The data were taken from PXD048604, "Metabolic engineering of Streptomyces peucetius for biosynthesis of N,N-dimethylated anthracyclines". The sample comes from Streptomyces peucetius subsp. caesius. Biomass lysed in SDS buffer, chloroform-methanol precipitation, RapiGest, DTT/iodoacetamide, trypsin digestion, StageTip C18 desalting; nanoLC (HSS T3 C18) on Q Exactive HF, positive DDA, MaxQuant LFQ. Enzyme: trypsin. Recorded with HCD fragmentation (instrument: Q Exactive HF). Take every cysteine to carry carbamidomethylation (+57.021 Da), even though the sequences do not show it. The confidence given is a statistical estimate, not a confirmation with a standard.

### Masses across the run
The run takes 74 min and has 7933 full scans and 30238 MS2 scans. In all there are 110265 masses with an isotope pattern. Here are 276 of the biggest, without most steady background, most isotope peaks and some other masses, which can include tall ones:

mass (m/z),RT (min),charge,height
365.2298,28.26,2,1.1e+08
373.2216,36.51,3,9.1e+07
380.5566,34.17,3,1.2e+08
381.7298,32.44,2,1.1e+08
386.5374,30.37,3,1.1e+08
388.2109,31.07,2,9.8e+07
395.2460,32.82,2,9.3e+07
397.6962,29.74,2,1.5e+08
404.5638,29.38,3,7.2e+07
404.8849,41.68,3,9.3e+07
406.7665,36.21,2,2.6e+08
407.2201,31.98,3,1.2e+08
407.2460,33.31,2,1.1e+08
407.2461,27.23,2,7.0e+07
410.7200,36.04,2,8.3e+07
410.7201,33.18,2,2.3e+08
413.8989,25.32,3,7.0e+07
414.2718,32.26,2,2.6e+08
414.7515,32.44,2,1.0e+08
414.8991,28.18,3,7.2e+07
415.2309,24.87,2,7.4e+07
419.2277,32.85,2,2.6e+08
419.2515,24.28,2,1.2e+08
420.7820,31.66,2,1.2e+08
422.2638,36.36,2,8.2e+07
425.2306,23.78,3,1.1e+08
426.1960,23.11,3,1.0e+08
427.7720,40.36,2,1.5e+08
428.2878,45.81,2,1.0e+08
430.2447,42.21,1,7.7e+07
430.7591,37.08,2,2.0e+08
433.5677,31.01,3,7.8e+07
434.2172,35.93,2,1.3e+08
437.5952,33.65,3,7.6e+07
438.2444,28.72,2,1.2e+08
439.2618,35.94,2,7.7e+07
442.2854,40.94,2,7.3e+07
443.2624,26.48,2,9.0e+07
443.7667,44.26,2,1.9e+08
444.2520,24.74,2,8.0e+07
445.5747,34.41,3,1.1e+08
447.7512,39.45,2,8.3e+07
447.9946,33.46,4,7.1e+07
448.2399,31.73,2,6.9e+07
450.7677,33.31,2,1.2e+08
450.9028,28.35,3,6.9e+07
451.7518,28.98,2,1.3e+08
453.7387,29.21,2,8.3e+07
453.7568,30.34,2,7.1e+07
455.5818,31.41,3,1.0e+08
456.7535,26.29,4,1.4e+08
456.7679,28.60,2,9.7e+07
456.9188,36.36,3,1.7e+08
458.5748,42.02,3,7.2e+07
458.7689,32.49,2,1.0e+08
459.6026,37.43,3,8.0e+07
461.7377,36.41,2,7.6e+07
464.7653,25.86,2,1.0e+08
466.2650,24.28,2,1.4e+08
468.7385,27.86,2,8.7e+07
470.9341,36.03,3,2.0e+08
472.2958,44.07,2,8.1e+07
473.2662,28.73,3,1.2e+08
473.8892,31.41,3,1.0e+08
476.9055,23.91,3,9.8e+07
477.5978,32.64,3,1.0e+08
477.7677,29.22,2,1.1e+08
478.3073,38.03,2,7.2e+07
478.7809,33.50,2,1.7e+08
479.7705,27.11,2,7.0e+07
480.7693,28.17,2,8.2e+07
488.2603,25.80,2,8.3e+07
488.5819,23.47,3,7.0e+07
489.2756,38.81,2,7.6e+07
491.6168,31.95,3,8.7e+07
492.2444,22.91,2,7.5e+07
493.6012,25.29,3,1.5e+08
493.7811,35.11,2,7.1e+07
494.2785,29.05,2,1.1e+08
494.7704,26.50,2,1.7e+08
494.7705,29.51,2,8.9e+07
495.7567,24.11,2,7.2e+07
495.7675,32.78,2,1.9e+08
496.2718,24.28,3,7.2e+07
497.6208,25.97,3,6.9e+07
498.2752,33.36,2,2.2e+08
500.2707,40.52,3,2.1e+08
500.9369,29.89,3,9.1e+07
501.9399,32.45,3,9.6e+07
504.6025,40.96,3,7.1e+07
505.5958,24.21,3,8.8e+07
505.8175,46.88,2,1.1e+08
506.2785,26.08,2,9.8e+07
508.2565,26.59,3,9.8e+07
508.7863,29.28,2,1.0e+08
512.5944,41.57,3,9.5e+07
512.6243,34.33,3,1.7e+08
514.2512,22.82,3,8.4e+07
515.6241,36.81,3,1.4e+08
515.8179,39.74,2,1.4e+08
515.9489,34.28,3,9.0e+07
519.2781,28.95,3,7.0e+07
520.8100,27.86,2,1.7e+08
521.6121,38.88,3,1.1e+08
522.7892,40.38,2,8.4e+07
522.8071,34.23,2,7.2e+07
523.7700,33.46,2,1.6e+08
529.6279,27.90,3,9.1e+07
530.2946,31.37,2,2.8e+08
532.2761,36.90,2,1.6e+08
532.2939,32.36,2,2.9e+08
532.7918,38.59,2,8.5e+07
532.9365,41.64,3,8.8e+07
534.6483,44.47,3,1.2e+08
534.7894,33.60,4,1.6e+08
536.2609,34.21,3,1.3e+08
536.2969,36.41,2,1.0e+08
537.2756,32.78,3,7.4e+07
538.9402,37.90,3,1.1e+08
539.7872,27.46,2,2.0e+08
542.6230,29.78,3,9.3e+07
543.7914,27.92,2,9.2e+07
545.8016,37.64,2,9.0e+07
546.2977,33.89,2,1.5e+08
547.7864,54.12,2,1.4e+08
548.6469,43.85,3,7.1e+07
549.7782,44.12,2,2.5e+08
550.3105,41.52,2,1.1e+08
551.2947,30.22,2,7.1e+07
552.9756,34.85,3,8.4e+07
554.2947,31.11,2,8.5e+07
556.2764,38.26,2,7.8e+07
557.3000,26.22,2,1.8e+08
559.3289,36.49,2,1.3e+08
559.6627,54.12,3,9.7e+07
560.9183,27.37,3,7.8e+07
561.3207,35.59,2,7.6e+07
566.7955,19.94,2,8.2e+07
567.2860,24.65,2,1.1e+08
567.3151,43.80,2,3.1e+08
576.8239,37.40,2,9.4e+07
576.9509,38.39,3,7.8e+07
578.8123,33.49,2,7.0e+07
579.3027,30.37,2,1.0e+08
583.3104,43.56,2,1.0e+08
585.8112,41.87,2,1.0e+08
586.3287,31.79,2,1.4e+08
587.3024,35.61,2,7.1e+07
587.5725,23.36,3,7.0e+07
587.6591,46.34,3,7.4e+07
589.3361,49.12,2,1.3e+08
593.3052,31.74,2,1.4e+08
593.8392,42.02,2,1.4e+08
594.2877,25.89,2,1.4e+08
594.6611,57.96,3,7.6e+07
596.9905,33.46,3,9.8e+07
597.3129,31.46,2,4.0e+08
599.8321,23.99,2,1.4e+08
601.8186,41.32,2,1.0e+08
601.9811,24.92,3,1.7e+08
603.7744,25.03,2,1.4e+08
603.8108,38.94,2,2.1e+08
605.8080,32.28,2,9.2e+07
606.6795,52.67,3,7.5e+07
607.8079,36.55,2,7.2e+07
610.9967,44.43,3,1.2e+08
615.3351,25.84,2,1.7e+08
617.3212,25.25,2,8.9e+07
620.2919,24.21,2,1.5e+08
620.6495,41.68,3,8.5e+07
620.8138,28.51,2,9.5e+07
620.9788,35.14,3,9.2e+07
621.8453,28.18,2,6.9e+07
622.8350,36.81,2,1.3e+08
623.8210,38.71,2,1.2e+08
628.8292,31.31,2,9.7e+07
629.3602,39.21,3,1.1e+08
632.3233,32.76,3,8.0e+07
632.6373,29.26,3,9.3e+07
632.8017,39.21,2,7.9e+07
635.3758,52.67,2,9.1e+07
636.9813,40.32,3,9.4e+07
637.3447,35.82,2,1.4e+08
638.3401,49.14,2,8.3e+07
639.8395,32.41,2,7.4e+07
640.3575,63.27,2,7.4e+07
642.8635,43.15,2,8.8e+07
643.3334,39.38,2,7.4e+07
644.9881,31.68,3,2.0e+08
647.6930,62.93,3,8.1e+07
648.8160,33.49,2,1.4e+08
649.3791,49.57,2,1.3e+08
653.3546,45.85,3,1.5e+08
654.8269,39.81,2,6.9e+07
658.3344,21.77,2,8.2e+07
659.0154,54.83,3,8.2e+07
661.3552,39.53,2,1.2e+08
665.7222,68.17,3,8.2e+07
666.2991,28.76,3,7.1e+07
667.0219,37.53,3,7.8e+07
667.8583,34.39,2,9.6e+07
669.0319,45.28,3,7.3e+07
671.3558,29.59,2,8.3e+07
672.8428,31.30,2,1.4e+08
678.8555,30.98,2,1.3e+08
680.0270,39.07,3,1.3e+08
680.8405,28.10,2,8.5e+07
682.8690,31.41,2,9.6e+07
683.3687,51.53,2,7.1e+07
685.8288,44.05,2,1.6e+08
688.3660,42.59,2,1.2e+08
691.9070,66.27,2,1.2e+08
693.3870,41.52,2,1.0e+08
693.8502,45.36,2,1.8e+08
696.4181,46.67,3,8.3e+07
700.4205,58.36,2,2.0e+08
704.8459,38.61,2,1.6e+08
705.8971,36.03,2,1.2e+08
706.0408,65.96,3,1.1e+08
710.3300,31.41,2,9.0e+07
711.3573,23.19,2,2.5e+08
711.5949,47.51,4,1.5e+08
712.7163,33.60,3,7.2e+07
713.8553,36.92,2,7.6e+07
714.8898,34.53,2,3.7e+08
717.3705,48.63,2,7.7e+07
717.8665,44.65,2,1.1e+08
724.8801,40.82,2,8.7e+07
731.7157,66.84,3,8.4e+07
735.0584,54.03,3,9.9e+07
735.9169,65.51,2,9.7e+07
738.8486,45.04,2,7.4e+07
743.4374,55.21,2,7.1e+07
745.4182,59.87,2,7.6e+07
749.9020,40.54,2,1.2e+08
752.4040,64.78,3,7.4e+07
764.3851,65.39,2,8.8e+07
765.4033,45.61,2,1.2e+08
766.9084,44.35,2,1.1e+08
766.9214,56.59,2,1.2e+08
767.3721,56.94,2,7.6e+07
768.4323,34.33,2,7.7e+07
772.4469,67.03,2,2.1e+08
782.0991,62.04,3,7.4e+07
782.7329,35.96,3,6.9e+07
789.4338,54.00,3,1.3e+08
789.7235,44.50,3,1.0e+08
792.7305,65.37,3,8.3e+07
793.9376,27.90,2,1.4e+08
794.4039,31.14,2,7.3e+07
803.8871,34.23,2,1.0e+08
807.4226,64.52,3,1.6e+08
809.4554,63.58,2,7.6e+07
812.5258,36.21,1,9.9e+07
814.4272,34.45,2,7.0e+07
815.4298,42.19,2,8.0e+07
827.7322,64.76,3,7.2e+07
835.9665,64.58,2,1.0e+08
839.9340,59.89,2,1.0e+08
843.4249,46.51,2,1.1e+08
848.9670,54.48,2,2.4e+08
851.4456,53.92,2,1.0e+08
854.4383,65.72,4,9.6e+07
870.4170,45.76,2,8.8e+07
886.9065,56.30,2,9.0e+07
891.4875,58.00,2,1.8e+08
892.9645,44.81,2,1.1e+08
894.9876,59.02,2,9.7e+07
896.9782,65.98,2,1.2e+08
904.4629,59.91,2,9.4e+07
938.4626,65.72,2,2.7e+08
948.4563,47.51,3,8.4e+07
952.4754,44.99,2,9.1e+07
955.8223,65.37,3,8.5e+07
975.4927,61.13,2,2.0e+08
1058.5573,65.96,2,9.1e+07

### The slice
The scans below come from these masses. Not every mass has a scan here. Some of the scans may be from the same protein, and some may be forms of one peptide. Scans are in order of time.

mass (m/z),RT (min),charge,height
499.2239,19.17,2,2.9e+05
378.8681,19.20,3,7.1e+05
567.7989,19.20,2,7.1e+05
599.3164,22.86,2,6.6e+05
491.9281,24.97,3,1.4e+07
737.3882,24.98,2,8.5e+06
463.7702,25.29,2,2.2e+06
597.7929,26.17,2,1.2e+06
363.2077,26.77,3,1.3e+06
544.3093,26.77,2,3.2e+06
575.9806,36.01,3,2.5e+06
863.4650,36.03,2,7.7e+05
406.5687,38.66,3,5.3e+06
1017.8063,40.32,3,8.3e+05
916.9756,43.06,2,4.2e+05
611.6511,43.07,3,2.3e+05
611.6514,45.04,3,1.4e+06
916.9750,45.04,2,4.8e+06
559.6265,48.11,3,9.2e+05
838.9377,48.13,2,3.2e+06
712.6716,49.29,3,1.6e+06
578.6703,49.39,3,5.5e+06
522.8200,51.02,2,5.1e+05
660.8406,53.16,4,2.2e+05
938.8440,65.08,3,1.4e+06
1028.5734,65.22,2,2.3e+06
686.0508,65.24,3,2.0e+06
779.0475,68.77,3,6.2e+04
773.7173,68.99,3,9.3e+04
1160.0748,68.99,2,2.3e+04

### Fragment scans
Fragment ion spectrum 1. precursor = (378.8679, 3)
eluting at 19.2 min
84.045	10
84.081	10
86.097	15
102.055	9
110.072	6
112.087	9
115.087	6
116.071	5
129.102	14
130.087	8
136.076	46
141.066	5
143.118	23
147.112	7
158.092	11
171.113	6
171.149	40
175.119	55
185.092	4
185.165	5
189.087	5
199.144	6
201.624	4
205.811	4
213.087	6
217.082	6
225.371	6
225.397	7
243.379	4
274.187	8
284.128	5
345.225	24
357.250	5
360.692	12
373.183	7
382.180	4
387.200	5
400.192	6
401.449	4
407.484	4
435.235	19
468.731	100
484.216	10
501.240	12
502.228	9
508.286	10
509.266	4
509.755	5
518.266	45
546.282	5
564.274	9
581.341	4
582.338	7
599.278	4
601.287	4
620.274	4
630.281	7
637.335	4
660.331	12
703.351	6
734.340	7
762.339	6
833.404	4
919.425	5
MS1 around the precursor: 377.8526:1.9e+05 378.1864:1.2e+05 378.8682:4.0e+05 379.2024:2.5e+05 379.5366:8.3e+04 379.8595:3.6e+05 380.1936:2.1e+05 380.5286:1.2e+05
Candidate sequences: {"VVSEREPYR": "99%"}
Source protein: Cell division protein SepF (sepF, A0ABY6I3R4)
Interpreted peaks:
- 175.119: y1
- 435.235: y3
- 564.274: y4
- 360.692: y5++
- 468.731: y7++
- 518.266: y8++
- 199.144: b2
- 158.092: y1-NH3
- 703.351: y5-NH3
- 919.425: y7-NH3
- 509.266: y8-H2O++
- 509.755: y8-NH3++
- 171.149: a2
- 189.087: int. SE-CO
- 217.082: int. SE
- 373.183: int. SER
- 502.228: int. SERE
- 84.045: immonium E-H2O
- 102.055: immonium E
- 112.087: immonium R-NH3
- 136.076: immonium Y

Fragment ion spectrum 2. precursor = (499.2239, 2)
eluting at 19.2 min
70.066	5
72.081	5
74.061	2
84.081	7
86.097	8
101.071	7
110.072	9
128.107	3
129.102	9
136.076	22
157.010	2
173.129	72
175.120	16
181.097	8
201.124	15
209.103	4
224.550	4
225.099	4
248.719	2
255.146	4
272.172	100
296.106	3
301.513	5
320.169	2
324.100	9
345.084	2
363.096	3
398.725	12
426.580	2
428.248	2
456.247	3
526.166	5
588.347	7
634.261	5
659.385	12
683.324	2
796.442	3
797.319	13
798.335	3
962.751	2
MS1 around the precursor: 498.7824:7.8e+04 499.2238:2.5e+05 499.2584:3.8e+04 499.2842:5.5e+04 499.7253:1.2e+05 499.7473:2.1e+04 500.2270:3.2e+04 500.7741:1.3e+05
Candidate sequences: {"TVYCSDPR": "95%"}
Source protein: Metalloprotease (OGH68_11465, A0ABY6I7U1)
Interpreted peaks:
- 175.120: y1
- 272.172: y2
- 634.261: y5
- 797.319: y6
- 201.124: b2
- 255.146: y2-NH3
- 74.061: a1
- 173.129: a2
- 296.106: int. YC-CO
- 324.100: int. YC
- 345.084: int. CSD-H2O
- 363.096: int. CSD
- 70.066: immonium P
- 72.081: immonium V
- 136.076: immonium Y

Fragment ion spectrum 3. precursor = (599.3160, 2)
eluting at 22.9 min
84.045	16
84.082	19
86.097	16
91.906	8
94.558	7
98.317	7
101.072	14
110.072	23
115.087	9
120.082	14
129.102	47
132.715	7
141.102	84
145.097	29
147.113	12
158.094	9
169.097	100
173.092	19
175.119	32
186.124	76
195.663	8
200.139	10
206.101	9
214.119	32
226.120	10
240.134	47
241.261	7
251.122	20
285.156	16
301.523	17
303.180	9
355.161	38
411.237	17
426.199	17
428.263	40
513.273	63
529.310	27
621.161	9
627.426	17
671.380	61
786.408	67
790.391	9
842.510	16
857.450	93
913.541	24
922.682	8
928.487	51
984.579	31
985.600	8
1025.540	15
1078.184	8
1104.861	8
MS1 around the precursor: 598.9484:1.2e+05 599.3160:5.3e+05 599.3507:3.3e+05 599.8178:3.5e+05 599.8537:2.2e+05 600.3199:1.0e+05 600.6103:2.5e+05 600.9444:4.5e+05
Candidate sequences: {"TAPAADAATPGVR": "99%"}
Interpreted peaks:
- 175.119: y1
- 428.263: y4
- 529.310: y5
- 671.380: y7
- 786.408: y8
- 857.450: y9
- 928.487: y10
- 1025.540: y11
- 513.273: y11++
- 173.092: b2
- 158.094: y1-NH3
- 411.237: y4-NH3
- 145.097: a2
- 240.134: int. APA
- 355.161: int. PAAD
- 426.199: int. PAADA

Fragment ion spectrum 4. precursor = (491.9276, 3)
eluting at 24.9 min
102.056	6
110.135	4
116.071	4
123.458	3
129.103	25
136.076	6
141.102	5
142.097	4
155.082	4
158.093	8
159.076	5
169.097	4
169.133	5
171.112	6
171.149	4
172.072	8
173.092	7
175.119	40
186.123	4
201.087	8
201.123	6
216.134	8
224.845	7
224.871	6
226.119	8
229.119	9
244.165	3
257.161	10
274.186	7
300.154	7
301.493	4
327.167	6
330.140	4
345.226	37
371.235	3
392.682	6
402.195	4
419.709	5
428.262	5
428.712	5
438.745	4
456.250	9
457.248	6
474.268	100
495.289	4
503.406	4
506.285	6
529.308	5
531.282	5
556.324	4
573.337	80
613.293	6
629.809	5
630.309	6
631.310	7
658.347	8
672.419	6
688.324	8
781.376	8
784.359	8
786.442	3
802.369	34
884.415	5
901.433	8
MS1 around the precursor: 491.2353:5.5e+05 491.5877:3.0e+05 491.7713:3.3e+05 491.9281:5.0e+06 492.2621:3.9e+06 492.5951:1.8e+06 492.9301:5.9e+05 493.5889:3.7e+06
Candidate sequences: {"SKGEAGTGNVVEAVR": "95%"}
Source protein: Pyridoxal 5'-phosphate synthase subunit PdxS (pdxS, A0ABY6I5F9)
Interpreted peaks:
- 175.119: y1
- 274.186: y2
- 345.226: y3
- 474.268: y4
- 573.337: y5
- 786.442: y7
- 216.134: b2
- 402.195: b4
- 631.310: b7
- 688.324: b8
- 802.369: b9
- 901.433: b10
- 158.093: y1-NH3
- 257.161: y2-NH3
- 456.250: y4-H2O
- 457.248: y4-NH3
- 613.293: b7-H2O
- 784.359: b9-H2O
- 392.682: b9-H2O++
- 884.415: b10-NH3
- 159.076: int. GT
- 171.112: int. AV
- 172.072: int. GN
- 173.092: int. EA-CO
- 186.123: int. KG
- 201.087: int. EA
- 201.123: int. VE-CO
- 229.119: int. VE
- 300.154: int. VEA
- 330.140: int. GTGN
- 102.056: immonium E

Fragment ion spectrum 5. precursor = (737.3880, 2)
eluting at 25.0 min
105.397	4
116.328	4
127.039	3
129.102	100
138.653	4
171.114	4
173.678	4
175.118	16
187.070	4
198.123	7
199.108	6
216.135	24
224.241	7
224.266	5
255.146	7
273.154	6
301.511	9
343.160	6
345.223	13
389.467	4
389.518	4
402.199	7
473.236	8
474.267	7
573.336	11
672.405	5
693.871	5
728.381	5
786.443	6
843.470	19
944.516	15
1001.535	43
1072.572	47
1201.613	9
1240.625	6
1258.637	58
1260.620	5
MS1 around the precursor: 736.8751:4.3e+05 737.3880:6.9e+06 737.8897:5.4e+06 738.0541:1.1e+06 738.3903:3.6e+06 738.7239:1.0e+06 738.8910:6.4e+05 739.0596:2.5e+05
Same neutral mass as scan 4, in a different charge state and at about the same time. Recurring here: scan 4's b2, b4, y1, y3, y4, y5 and y7.
Candidate sequences: {"SKGEAGTGNVVEAVR": "99%"}
Source protein: Pyridoxal 5'-phosphate synthase subunit PdxS (pdxS, A0ABY6I5F9)
Interpreted peaks:
- 175.118: y1
- 345.223: y3
- 474.267: y4
- 573.336: y5
- 672.405: y6
- 786.443: y7
- 843.470: y8
- 944.516: y9
- 1001.535: y10
- 1072.572: y11
- 1201.613: y12
- 1258.637: y13
- 693.871: y14++
- 216.135: b2
- 273.154: b3
- 402.199: b4
- 473.236: b5
- 1240.625: y13-H2O
- 198.123: b2-H2O
- 199.108: b2-NH3
- 255.146: b3-H2O
- 728.381: precursor-H2O++
- 171.114: int. AV
- 187.070: int. GE

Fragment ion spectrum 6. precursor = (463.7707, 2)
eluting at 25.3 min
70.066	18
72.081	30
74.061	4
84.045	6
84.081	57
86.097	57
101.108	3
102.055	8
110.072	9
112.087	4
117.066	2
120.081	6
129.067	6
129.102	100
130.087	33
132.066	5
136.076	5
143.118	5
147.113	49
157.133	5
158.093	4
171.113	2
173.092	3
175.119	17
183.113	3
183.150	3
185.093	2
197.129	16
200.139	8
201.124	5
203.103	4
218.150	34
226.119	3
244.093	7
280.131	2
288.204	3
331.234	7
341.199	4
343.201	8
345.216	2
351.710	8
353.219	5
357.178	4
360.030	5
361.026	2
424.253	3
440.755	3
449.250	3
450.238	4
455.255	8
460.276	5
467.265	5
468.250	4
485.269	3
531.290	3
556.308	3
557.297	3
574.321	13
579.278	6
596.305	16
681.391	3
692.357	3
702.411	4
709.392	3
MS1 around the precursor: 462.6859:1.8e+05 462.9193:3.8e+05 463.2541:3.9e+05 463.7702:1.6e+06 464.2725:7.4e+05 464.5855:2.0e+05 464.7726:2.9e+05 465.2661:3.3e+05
Candidate sequences: {"[Gln->pyro-Glu]-QIKNEIAK": "99%"}
Source protein: Pyridoxal 5'-phosphate synthase subunit PdxS (pdxS, A0ABY6I5F9)
Interpreted peaks:
- 147.113: y1
- 218.150: y2
- 331.234: y3
- 460.276: y4
- 574.321: y5
- 702.411: y6
- 351.710: y6++
- 353.219: b3
- 467.265: b4
- 596.305: b5
- 709.392: b6
- 129.102: y1-H2O
- 130.087: y1-NH3
- 200.139: y2-H2O
- 201.124: y2-NH3
- 556.308: y5-H2O
- 557.297: y5-NH3
- 343.201: y6-NH3++
- 449.250: b4-H2O
- 450.238: b4-NH3
- 579.278: b5-NH3
- 692.357: b6-NH3
- 84.045: a1
- 197.129: a2
- 681.391: a6
- 455.255: precursor-NH3++
- 244.093: int. NE
- 357.178: int. NEI
- 485.269: int. IKNE
- 84.081: immonium K-NH3
- 86.097: immonium L/I
- 101.108: immonium K
- 102.055: immonium E

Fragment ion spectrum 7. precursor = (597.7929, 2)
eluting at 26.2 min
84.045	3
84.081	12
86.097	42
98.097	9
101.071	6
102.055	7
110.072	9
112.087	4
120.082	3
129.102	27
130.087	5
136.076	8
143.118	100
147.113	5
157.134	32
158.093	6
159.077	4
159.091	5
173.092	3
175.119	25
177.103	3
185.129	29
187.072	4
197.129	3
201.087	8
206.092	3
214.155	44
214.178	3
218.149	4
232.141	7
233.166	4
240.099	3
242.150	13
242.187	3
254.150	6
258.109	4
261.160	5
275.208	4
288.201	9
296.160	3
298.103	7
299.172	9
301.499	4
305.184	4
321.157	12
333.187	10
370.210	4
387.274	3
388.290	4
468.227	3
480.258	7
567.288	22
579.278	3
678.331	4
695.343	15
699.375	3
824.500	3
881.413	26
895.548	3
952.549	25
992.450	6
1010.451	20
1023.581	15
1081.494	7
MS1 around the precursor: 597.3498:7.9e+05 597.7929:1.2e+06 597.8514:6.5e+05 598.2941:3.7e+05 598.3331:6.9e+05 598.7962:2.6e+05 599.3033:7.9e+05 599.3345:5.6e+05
Candidate sequences: {"LAEGEQSFTGR": "99%"}
Interpreted peaks:
- 175.119: y1
- 232.141: y2
- 333.187: y3
- 480.258: y4
- 567.288: y5
- 695.343: y6
- 881.413: y8
- 1010.451: y9
- 1081.494: y10
- 185.129: b2
- 158.093: y1-NH3
- 678.331: y6-NH3
- 992.450: y9-H2O
- 296.160: b3-H2O
- 157.134: a2
- 240.099: int. AEG-H2O
- 258.109: int. AEG
- 84.045: immonium E-H2O
- 86.097: immonium L/I
- 101.071: immonium Q
- 102.055: immonium E
- 112.087: immonium R-NH3
- 120.082: immonium F

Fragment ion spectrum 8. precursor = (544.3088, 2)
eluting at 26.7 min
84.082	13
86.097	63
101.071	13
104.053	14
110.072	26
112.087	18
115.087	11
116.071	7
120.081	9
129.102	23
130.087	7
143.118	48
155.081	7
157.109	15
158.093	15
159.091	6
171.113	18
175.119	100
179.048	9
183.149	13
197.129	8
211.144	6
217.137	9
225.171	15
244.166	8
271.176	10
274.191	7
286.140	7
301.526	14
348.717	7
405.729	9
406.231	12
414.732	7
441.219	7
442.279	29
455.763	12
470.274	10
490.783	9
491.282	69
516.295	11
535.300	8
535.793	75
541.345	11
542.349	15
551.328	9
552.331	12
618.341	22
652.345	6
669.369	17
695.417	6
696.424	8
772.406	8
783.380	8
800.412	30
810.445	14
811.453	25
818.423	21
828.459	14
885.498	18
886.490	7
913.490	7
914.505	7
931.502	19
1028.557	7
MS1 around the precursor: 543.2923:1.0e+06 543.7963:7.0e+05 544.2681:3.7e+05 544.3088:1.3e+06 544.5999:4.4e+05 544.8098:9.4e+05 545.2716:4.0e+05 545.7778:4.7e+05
Candidate sequences: {"RIAEGAAMIR": "99%"}
Source protein: Pyridoxal 5'-phosphate synthase subunit PdxS (pdxS, A0ABY6I5F9)
Interpreted peaks:
- 175.119: y1
- 618.341: y6
- 818.423: y8
- 931.502: y9
- 470.274: b4
- 669.369: b7
- 800.412: b8
- 913.490: b9
- 157.109: y1-H2O
- 158.093: y1-NH3
- 271.176: y2-NH3
- 652.345: b7-NH3
- 783.380: b8-NH3
- 442.279: a4
- 885.498: a9
- 535.300: precursor-H2O++
- 535.793: precursor-NH3++
- 86.097: immonium L/I
- 104.053: immonium M
- 112.087: immonium R-NH3

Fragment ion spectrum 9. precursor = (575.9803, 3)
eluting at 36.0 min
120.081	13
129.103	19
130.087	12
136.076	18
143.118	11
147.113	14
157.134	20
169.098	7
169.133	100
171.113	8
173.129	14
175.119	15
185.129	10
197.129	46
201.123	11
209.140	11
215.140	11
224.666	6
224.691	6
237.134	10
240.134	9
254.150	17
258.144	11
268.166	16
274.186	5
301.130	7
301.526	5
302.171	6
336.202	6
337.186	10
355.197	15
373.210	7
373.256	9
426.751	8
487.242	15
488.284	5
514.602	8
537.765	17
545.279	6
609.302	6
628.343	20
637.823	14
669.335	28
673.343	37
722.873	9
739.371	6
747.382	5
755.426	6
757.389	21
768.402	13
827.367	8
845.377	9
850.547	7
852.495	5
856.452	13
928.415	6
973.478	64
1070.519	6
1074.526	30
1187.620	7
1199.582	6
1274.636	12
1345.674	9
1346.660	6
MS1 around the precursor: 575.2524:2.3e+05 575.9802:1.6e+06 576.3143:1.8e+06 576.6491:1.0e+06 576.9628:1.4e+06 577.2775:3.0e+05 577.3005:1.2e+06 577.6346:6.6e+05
Candidate sequences: {"IAPVASITPERPSMEK": "99%"}
Source protein: Cell division protein SepF (sepF, A0ABY6I3R4)
Interpreted peaks:
- 147.113: y1
- 747.382: y6
- 973.478: y8
- 487.242: y8++
- 1074.526: y9
- 537.765: y9++
- 1187.620: y10
- 1274.636: y11
- 637.823: y11++
- 1345.674: y12
- 673.343: y12++
- 722.873: y13++
- 514.602: y14+++
- 185.129: b2
- 129.103: y1-H2O
- 130.087: y1-NH3
- 258.144: y2-H2O
- 157.134: a2
- 268.166: int. APV
- 302.171: int. SIT
- 355.197: int. PVAS
- 373.210: int. ASIT

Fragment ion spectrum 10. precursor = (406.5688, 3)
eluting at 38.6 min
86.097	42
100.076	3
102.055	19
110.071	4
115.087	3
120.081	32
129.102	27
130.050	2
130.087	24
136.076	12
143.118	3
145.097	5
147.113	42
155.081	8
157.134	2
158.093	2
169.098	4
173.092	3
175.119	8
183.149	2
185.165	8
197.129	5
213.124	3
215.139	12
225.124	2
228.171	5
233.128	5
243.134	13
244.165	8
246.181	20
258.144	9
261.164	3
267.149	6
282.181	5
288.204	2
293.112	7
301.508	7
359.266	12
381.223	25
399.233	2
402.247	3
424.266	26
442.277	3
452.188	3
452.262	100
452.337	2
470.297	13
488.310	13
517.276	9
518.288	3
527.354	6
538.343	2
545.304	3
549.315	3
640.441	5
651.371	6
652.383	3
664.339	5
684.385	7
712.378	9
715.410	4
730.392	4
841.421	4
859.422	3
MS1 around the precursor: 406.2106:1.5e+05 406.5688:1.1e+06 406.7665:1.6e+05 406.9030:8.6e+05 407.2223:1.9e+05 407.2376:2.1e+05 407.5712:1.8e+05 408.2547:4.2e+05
Candidate sequences: {"ELRAPYELVK": "50%", "ELRAPYEIVK": "50%"}
Leucine and isoleucine cannot be told apart here.
Source protein: Pyridoxal 5'-phosphate synthase subunit PdxS (pdxS, A0ABY6I5F9)
Interpreted peaks, assuming the first:
- 147.113: y1
- 246.181: y2
- 359.266: y3
- 488.310: y4
- 651.371: y5
- 243.134: b2
- 399.233: b3
- 730.392: b6
- 859.422: b7
- 129.102: y1-H2O
- 130.087: y1-NH3
- 228.171: y2-H2O
- 470.297: y4-H2O
- 225.124: b2-H2O
- 381.223: b3-H2O
- 452.262: b4-H2O
- 549.315: b5-H2O
- 712.378: b6-H2O
- 841.421: b7-H2O
- 102.055: a1
- 215.139: a2
- 169.098: int. AP
- 293.112: int. YE
- 86.097: immonium L/I
- 136.076: immonium Y

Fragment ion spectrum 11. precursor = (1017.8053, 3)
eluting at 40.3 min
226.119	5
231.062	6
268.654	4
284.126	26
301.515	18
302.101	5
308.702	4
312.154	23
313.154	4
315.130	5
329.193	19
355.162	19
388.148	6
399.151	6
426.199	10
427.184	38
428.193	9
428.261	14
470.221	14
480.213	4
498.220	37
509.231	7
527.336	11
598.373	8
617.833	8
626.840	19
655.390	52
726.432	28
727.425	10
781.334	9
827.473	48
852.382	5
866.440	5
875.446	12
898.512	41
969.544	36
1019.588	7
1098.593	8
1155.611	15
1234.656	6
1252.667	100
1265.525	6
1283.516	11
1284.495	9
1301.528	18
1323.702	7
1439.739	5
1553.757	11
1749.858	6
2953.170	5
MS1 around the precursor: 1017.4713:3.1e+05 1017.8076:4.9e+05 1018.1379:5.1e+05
Candidate sequences: {"GESGQDQADEQGVPVDDAPGEAATAGAVVGPR as its M+1 isotope": "90%"}
Interpreted peaks:
- 329.193: y3
- 428.261: y4
- 527.336: y5
- 598.373: y6
- 655.390: y7
- 726.432: y8
- 827.473: y9
- 898.512: y10
- 969.544: y11
- 1098.593: y12
- 1155.611: y13
- 1252.667: y14
- 626.840: y14++
- 1323.702: y15
- 1553.757: y17
- 1749.858: y19
- 875.446: y19++
- 1301.528: b13
- 1234.656: y14-H2O
- 617.833: y14-H2O++
- 866.440: y19-H2O++
- 1283.516: b13-H2O
- 1284.495: b13-NH3
- 226.119: int. APG
- 231.062: int. DD
- 284.126: int. DAP
- 302.101: int. DDA
- 312.154: int. PVD
- 315.130: int. DQA
- 355.162: int. APGE
- 388.148: int. SGQD
- 399.151: int. DDAP
- 426.199: int. PGEAA
- 427.184: int. PVDD
- 498.220: int. PVDDA

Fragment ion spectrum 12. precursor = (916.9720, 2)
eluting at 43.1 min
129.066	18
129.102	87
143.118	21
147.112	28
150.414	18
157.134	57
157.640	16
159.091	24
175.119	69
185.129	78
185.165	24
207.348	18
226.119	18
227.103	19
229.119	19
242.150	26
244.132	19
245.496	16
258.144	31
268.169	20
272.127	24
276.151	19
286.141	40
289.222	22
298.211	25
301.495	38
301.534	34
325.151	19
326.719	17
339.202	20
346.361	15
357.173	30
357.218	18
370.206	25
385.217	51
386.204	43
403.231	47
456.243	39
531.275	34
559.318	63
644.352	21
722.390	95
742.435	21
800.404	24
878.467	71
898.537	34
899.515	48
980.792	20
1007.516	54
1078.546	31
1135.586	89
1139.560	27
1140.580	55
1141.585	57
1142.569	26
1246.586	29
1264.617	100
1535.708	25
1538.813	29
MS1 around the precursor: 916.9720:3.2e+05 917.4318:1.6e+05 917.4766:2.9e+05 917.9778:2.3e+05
Candidate sequences: {"LALDGVEGAEGVYGVQQK": "99%"}
Interpreted peaks:
- 147.112: y1
- 403.231: y3
- 559.318: y5
- 722.390: y6
- 878.467: y8
- 1007.516: y9
- 1078.546: y10
- 1135.586: y11
- 1264.617: y12
- 1535.708: y15
- 185.129: b2
- 298.211: b3
- 129.102: y1-H2O
- 258.144: y2-NH3
- 385.217: y3-H2O
- 386.204: y3-NH3
- 531.275: y10-NH3++
- 1246.586: y12-H2O
- 157.134: a2
- 129.066: int. GA
- 229.119: int. LD
- 286.141: int. LDG
- 357.173: int. ALDG

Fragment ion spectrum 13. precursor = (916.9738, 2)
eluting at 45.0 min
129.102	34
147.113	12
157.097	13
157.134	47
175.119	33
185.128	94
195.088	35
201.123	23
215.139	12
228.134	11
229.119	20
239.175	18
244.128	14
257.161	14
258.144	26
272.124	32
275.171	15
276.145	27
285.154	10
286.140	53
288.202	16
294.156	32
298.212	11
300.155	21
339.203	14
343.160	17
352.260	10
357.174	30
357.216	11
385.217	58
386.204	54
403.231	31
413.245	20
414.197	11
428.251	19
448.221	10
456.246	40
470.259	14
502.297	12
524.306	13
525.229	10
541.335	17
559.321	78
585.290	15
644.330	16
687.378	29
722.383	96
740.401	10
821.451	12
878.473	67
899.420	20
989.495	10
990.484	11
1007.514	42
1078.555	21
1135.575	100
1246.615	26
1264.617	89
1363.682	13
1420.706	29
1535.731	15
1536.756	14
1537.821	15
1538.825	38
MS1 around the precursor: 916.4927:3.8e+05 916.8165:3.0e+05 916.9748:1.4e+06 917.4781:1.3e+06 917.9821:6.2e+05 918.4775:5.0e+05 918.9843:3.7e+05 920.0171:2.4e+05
The same precursor as scan 12, but 2 min later. Shared peaks include that scan's y5, y6, y8, y9, y10, y11, y12 and y15.
Candidate sequences: {"LALDGVEGAEGVYGVQQK": "99%"}
Interpreted peaks:
- 147.113: y1
- 275.171: y2
- 403.231: y3
- 502.297: y4
- 559.321: y5
- 722.383: y6
- 821.451: y7
- 878.473: y8
- 1007.514: y9
- 1078.555: y10
- 1135.575: y11
- 1264.617: y12
- 1363.682: y13
- 1420.706: y14
- 1535.731: y15
- 185.128: b2
- 298.212: b3
- 470.259: b5
- 129.102: y1-H2O
- 257.161: y2-H2O
- 258.144: y2-NH3
- 385.217: y3-H2O
- 386.204: y3-NH3
- 990.484: y9-NH3
- 1246.615: y12-H2O
- 157.134: a2
- 157.097: int. GV
- 201.123: int. LD-CO
- 228.134: int. VQ
- 229.119: int. LD
- 272.124: int. DGV
- 285.154: int. GVQ
- 286.140: int. LDG
- 300.155: int. ALD
- 343.160: int. GVEG
- 357.174: int. ALDG
- 448.221: int. YGVQ

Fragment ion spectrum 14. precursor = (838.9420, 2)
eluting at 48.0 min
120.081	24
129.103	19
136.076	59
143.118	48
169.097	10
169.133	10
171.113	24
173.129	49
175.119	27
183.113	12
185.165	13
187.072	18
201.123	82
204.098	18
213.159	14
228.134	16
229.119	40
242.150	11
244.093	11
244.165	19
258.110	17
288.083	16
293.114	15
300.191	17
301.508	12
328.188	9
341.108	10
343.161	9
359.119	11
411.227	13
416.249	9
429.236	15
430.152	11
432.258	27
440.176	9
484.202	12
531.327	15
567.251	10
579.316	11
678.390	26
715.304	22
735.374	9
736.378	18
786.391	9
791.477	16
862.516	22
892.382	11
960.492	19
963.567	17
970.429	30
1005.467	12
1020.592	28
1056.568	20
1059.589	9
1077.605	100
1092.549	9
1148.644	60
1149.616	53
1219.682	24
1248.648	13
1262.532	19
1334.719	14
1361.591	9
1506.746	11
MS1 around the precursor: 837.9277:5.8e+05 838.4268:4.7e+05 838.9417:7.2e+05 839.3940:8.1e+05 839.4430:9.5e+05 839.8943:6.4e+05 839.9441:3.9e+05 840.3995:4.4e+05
Candidate sequences: {"AVGDDAAGGTALFVGTVR": "90%"}
Source protein: Molybdenum cofactor biosynthesis protein MoaE (OGH68_24320, A0ABY6IBA7)
Interpreted peaks:
- 175.119: y1
- 432.258: y4
- 531.327: y5
- 678.390: y6
- 791.477: y7
- 862.516: y8
- 963.567: y9
- 1020.592: y10
- 1077.605: y11
- 1148.644: y12
- 1219.682: y13
- 1334.719: y14
- 1506.746: y16
- 171.113: b2
- 228.134: b3
- 343.161: b4
- 1059.589: y11-H2O
- 440.176: b5-H2O
- 143.118: a2
- 258.110: int. DAA
- 288.083: int. GDD
- 359.119: int. GDDA
- 120.081: immonium F

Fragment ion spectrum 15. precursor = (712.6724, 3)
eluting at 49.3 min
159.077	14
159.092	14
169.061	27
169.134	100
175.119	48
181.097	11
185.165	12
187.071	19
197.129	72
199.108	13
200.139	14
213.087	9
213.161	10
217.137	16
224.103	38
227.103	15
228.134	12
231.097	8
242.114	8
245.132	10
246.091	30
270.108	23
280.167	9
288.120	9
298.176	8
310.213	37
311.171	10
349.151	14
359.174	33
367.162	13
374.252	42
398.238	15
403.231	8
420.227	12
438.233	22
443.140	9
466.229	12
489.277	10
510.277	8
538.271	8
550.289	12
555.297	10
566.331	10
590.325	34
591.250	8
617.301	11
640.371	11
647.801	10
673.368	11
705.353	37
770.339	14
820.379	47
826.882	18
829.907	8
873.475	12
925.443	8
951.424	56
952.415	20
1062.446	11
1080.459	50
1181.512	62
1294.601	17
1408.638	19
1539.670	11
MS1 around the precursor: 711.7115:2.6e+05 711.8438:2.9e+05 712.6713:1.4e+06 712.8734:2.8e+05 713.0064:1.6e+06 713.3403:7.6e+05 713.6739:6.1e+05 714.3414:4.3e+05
Candidate sequences: {"EGTPVIMNLTEMDDTDAKR": "99%"}
Source protein: Cell division protein SepF (sepF, A0ABY6I3R4)
Interpreted peaks:
- 175.119: y1
- 374.252: y3
- 489.277: y4
- 590.325: y5
- 705.353: y6
- 820.379: y7
- 951.424: y8
- 1080.459: y9
- 1181.512: y10
- 591.250: y10++
- 1294.601: y11
- 647.801: y11++
- 1408.638: y12
- 1539.670: y13
- 770.339: y13++
- 826.882: y14++
- 187.071: b2
- 288.120: b3
- 1062.446: y9-H2O
- 169.061: b2-H2O
- 270.108: b3-H2O
- 367.162: b4-H2O
- 466.229: b5-H2O
- 159.077: a2
- 169.134: int. PV-CO
- 181.097: int. TP-H2O
- 185.165: int. VI-CO
- 197.129: int. PV
- 199.108: int. TP
- 200.139: int. AK
- 213.087: int. TE-H2O
- 213.161: int. VI
- 217.137: int. IM-CO
- 228.134: int. NL
- 231.097: int. TE
- 245.132: int. IM
- 246.091: int. MN
- 280.167: int. TPV-H2O
- 298.176: int. TPV
- 310.213: int. PVI
- 359.174: int. IMN
- 555.297: int. PVIMN

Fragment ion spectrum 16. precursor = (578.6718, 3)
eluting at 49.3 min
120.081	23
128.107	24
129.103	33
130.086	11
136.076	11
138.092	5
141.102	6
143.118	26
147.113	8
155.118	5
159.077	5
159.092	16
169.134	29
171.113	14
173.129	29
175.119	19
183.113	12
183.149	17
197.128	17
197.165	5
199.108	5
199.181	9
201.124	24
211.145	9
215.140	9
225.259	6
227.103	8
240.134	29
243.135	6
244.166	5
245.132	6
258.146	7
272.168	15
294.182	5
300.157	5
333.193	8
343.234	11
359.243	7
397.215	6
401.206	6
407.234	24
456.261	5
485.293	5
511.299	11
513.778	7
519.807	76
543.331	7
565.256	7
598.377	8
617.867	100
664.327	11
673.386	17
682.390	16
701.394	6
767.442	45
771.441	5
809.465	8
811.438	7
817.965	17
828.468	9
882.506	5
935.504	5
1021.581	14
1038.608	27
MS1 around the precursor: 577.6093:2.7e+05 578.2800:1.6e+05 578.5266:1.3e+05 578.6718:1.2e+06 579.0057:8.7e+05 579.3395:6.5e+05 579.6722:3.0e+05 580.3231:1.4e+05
Candidate sequences: {"KLIDDLKHEVPIWK": "90%"}
Source protein: Molybdenum cofactor biosynthesis protein MoaE (OGH68_24320, A0ABY6IBA7)
Interpreted peaks:
- 147.113: y1
- 333.193: y2
- 543.331: y4
- 272.168: y4++
- 771.441: y6
- 129.103: y1-H2O
- 130.086: y1-NH3
- 169.134: b3-H2O++
- 159.092: immonium W

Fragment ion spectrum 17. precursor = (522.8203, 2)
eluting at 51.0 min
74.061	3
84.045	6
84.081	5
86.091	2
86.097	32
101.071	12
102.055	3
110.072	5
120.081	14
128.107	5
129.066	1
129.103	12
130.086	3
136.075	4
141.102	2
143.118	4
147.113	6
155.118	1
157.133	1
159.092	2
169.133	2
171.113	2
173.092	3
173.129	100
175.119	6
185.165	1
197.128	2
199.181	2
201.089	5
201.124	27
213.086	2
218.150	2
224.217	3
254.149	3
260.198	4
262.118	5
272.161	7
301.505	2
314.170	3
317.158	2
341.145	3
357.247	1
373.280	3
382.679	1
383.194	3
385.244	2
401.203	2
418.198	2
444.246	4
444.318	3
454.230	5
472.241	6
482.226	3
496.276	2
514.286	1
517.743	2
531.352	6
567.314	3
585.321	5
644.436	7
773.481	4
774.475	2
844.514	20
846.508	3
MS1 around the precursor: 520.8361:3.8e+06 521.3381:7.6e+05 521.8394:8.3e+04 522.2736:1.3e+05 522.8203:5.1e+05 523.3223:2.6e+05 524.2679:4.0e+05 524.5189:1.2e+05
Candidate sequences: {"TVAEISALLK": "99%"}
Source protein: DUF742 domain-containing protein (OGH68_24775, A0ABY6IBI1)
Interpreted peaks:
- 147.113: y1
- 260.198: y2
- 373.280: y3
- 444.318: y4
- 531.352: y5
- 644.436: y6
- 773.481: y7
- 844.514: y8
- 201.124: b2
- 272.161: b3
- 401.203: b4
- 514.286: b5
- 129.103: y1-H2O
- 130.086: y1-NH3
- 254.149: b3-H2O
- 383.194: b4-H2O
- 496.276: b5-H2O
- 74.061: a1
- 173.129: a2
- 143.118: int. VA-CO
- 171.113: int. VA
- 314.170: int. AEI
- 385.244: int. ISAL
- 84.045: immonium E-H2O
- 84.081: immonium K-NH3
- 86.097: immonium L/I
- 102.055: immonium E

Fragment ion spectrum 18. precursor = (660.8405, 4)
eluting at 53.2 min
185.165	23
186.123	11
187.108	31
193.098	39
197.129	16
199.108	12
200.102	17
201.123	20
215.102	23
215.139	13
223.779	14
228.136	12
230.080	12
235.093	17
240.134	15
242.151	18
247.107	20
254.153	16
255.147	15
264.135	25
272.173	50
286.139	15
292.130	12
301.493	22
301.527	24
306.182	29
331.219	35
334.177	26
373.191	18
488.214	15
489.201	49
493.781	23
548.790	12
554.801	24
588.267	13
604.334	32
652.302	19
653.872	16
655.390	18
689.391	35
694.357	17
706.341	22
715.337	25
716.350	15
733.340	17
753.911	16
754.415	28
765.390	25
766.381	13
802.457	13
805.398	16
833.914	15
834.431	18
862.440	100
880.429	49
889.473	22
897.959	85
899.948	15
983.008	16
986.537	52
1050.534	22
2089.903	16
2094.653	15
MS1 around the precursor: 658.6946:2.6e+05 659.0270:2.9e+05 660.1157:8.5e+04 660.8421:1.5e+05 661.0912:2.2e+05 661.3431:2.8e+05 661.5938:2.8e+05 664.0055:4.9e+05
Candidate sequences: {"QYVDVAGLAGCEAVVHLAGAGVGDRR": "90%"}
Interpreted peaks:
- 331.219: y2
- 554.801: y11++
- 604.334: y12++
- 653.872: y13++
- 689.391: y14++
- 753.911: y15++
- 833.914: y16++
- 862.440: y17++
- 897.959: y18++
- 983.008: y20++
- 292.130: b2
- 733.340: b7
- 373.191: b3-H2O
- 488.214: b4-H2O
- 489.201: b4-NH3
- 588.267: b5-NH3
- 715.337: b7-H2O
- 264.135: a2
- 200.102: int. AGA
- 228.136: int. VAG
- 242.151: int. AGL
- 286.139: int. DVA
- 754.415: y15++ iso1

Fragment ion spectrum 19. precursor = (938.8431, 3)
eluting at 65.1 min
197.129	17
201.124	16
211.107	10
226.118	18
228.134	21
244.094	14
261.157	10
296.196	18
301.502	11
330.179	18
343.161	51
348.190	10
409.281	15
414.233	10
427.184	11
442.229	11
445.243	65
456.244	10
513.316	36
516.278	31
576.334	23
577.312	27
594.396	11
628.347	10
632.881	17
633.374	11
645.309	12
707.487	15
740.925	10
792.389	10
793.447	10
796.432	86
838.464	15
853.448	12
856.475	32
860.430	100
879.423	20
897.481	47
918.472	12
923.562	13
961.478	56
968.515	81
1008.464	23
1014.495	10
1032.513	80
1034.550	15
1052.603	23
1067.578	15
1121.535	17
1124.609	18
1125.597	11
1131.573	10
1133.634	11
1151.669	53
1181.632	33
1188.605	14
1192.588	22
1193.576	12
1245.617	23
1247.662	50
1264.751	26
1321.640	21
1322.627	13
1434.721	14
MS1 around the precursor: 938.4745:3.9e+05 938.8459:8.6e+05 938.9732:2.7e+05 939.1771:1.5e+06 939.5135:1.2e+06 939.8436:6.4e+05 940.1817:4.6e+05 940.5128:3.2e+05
Candidate sequences: {"EVSELGKLPVVLFSAGGVATPADAALM[Oxidation]R": "90%"}
Source protein: Pyridoxal 5'-phosphate synthase subunit PdxS (pdxS, A0ABY6I5F9)
Interpreted peaks:
- 577.312: y5
- 860.430: y8
- 961.478: y9
- 1032.513: y10
- 1131.573: y11
- 1188.605: y12
- 1245.617: y13
- 856.475: b8
- 1052.603: b10
- 1151.669: b11
- 576.334: b11++
- 1264.751: b12
- 632.881: b12++
- 513.316: y5-CH4SO
- 796.432: y8-CH4SO
- 897.481: y9-CH4SO
- 968.515: y10-CH4SO
- 1014.495: y10-H2O
- 1067.578: y11-CH4SO
- 1124.609: y12-CH4SO
- 211.107: b2-H2O
- 427.184: b4-H2O
- 838.464: b8-H2O
- 740.925: b14-H2O++
- 1181.632: b25-H2O++
- 201.124: a2
- 228.134: int. GVA
- 296.196: int. PVV
- 330.179: int. LFS-H2O
- 348.190: int. LFS
- 409.281: int. LPVV

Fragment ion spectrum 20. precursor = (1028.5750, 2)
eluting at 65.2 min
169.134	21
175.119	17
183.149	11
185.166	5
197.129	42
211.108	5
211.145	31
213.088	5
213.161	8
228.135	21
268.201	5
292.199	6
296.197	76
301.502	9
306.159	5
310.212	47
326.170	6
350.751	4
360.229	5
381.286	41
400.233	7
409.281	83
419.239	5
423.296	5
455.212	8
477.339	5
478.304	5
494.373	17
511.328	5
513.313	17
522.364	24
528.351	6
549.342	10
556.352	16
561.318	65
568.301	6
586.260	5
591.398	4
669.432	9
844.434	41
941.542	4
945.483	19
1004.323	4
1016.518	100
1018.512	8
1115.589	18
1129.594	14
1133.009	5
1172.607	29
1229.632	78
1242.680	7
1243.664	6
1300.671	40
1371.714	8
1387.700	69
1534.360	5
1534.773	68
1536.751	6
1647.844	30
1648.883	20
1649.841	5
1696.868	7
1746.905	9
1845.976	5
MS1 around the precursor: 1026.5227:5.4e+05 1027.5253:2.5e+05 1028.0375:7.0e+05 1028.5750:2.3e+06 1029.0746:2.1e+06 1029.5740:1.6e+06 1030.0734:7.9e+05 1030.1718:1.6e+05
Candidate sequences: {"LPVVLFSAGGVATPADAALMR": "90%"}
Source protein: Pyridoxal 5'-phosphate synthase subunit PdxS (pdxS, A0ABY6I5F9)
Interpreted peaks:
- 175.119: y1
- 306.159: y2
- 419.239: y3
- 561.318: y5
- 844.434: y8
- 945.483: y9
- 1016.518: y10
- 1115.589: y11
- 1172.607: y12
- 1229.632: y13
- 1300.671: y14
- 1387.700: y15
- 1534.773: y16
- 1647.844: y17
- 1746.905: y18
- 1845.976: y19
- 211.145: b2
- 310.212: b3
- 409.281: b4
- 522.364: b5
- 669.432: b6
- 941.542: b10
- 292.199: b3-H2O
- 183.149: a2
- 381.286: a4
- 494.373: a5
- 169.134: int. PV-CO
- 185.166: int. VL-CO
- 197.129: int. PV
- 213.161: int. VL
- 228.135: int. GVA
- 296.197: int. PVV
- 360.229: int. VLF
- 556.352: int. PVVLF

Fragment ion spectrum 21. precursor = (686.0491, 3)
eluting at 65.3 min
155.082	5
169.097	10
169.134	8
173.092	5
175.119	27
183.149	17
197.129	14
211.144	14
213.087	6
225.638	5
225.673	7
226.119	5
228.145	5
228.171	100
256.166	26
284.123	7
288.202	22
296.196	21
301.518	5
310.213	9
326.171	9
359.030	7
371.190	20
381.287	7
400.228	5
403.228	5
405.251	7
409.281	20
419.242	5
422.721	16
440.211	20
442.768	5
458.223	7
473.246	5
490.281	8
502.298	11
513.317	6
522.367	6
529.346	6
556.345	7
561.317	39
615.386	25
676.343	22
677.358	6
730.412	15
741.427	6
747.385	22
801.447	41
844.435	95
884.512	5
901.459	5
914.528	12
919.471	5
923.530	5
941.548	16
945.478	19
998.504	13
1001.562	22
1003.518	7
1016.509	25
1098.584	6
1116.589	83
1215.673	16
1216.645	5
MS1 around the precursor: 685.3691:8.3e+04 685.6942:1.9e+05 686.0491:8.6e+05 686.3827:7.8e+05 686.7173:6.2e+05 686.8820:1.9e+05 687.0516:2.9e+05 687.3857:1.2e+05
Same neutral mass as scan 20, at another charge and at about the same time. Shared peaks include scan 20's b5, b10, y1, y3, y5, y8, y9 and y10.
Candidate sequences: {"LPVVLFSAGGVATPADAALMR": "99%"}
Source protein: Pyridoxal 5'-phosphate synthase subunit PdxS (pdxS, A0ABY6I5F9)
Interpreted peaks:
- 175.119: y1
- 419.242: y3
- 490.281: y4
- 561.317: y5
- 676.343: y6
- 747.385: y7
- 844.435: y8
- 422.721: y8++
- 945.478: y9
- 473.246: y9++
- 1016.509: y10
- 211.144: b2
- 310.213: b3
- 409.281: b4
- 522.367: b5
- 884.512: b9
- 941.548: b10
- 998.504: y10-H2O
- 923.530: b10-H2O
- 183.149: a2
- 381.287: a4
- 256.166: int. AAL
- 284.123: int. PAD
- 296.196: int. PVV
- 371.190: int. DAAL
- 556.345: int. PVVLF

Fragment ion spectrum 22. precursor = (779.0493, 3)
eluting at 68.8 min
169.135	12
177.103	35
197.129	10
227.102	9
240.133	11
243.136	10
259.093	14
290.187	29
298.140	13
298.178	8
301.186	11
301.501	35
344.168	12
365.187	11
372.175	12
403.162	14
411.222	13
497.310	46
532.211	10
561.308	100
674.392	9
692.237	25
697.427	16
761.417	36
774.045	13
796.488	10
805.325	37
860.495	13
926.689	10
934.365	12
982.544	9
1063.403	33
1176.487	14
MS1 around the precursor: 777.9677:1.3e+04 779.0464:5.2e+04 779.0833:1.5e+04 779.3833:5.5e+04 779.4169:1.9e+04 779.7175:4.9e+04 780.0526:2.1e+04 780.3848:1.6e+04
Candidate sequences: {"M[Oxidation]SDPNMIEEIIDAVSIPVM[Oxidation]AK": "50%", "MSDPNM[Oxidation]IEEIIDAVSIPVM[Oxidation]AK": "50%"}
Too few site-determining ions to place the modification firmly.
Source protein: Pyridoxal 5'-phosphate synthase subunit PdxS (pdxS, A0ABY6I5F9)
Interpreted peaks, assuming the first:
- 365.187: y3
- 561.308: y5
- 674.392: y6
- 761.417: y7
- 860.495: y8
- 692.237: b6
- 805.325: b7
- 934.365: b8
- 1063.403: b9
- 1176.487: b10
- 301.186: y3-CH4SO
- 497.310: y5-CH4SO
- 697.427: y7-CH4SO
- 796.488: y8-CH4SO
- 169.135: int. PV-CO
- 197.129: int. PV
- 243.136: int. IE
- 259.093: int. EE
- 298.178: int. SIP
- 372.175: int. IEE

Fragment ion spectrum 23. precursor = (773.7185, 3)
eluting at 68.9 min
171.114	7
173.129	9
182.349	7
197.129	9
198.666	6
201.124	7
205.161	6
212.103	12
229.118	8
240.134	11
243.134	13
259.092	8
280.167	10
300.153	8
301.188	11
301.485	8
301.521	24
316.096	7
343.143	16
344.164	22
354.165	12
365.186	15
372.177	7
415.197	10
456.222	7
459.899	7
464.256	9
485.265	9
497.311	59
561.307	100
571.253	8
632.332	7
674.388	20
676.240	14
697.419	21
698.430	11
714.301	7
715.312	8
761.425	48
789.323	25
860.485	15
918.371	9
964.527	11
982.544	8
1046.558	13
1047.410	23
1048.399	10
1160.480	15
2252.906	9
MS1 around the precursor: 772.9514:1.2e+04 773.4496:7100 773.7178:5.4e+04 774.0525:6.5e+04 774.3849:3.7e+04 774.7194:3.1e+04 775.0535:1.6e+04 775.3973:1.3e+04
Candidate sequences: {"MSDPNMIEEIIDAVSIPVM[Oxidation]AK": "99%"}
Source protein: Pyridoxal 5'-phosphate synthase subunit PdxS (pdxS, A0ABY6I5F9)
Interpreted peaks:
- 365.186: y3
- 464.256: y4
- 561.307: y5
- 674.388: y6
- 761.425: y7
- 860.485: y8
- 1046.558: y10
- 676.240: b6
- 789.323: b7
- 918.371: b8
- 1047.410: b9
- 1160.480: b10
- 201.124: y2-NH3
- 301.188: y3-CH4SO
- 497.311: y5-CH4SO
- 316.096: b3-H2O
- 171.114: int. AV
- 197.129: int. PV
- 212.103: int. PN
- 229.118: int. ID
- 243.134: int. IE
- 259.092: int. EE
- 300.153: int. IDA
- 343.143: int. PNM
- 344.164: int. PVM[Oxidation]
- 354.165: int. IEE-H2O
- 372.177: int. IEE

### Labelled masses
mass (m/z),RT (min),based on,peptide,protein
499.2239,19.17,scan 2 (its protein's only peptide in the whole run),TVYCSDPR,Metalloprotease (A0ABY6I7U1) (rests on one peptide)
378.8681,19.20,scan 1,VVSEREPYR,sepF
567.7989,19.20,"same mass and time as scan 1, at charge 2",VVSEREPYR,sepF
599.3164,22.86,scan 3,TAPAADAATPGVR,-
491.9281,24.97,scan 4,SKGEAGTGNVVEAVR,pdxS
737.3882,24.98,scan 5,SKGEAGTGNVVEAVR,pdxS
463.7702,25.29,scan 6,[Gln->pyro-Glu]-QIKNEIAK,pdxS
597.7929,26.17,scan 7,LAEGEQSFTGR,-
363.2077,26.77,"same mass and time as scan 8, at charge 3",RIAEGAAMIR,pdxS
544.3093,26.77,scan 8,RIAEGAAMIR,pdxS
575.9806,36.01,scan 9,IAPVASITPERPSMEK,sepF
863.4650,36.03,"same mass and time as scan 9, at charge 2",IAPVASITPERPSMEK,sepF
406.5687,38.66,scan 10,ELRAPYELVK (I or L uncertain),pdxS
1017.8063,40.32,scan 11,GESGQDQADEQGVPVDDAPGEAATAGAVVGPR as its M+1 isotope,-
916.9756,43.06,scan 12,LALDGVEGAEGVYGVQQK,-
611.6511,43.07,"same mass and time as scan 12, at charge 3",LALDGVEGAEGVYGVQQK,-
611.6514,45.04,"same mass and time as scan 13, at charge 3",LALDGVEGAEGVYGVQQK,-
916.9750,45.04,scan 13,LALDGVEGAEGVYGVQQK,-
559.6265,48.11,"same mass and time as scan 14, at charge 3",AVGDDAAGGTALFVGTVR,Molybdenum cofactor biosynthesis protein MoaE (A0ABY6IBA7)
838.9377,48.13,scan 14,AVGDDAAGGTALFVGTVR,Molybdenum cofactor biosynthesis protein MoaE (A0ABY6IBA7)
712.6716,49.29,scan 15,EGTPVIMNLTEMDDTDAKR,sepF
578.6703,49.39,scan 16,KLIDDLKHEVPIWK,Molybdenum cofactor biosynthesis protein MoaE (A0ABY6IBA7)
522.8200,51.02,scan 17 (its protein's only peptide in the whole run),TVAEISALLK,DUF742 domain-containing protein (A0ABY6IBI1) (rests on one peptide)
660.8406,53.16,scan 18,QYVDVAGLAGCEAVVHLAGAGVGDRR,-
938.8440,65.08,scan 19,EVSELGKLPVVLFSAGGVATPADAALM[Oxidation]R,pdxS
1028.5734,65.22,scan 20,LPVVLFSAGGVATPADAALMR,pdxS
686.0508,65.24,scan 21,LPVVLFSAGGVATPADAALMR,pdxS
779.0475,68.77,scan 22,M[Oxidation]SDPNMIEEIIDAVSIPVM[Oxidation]AK (site uncertain),pdxS
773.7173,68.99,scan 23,MSDPNMIEEIIDAVSIPVM[Oxidation]AK,pdxS
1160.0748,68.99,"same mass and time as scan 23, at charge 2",MSDPNMIEEIIDAVSIPVM[Oxidation]AK,pdxS

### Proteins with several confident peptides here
- Scans 1, 9 and 15: 3 peptides of Cell division protein SepF (sepF, A0ABY6I3R4). These scans cover residues 80-95, 104-112 and 133-151 of its 201 residues.
- Scans 4, 5, 6, 8, 10, 19, 20, 21, 22 and 23: 7 peptides of Pyridoxal 5'-phosphate synthase subunit PdxS (pdxS, A0ABY6I5F9). These scans cover residues 69-89, 146-170, 174-181 and 196-233 of its 302 residues.
- Scans 14 and 16: 2 peptides of Molybdenum cofactor biosynthesis protein MoaE (OGH68_24320, A0ABY6IBA7). These scans cover residues 35-52 and 125-138 of its 153 residues.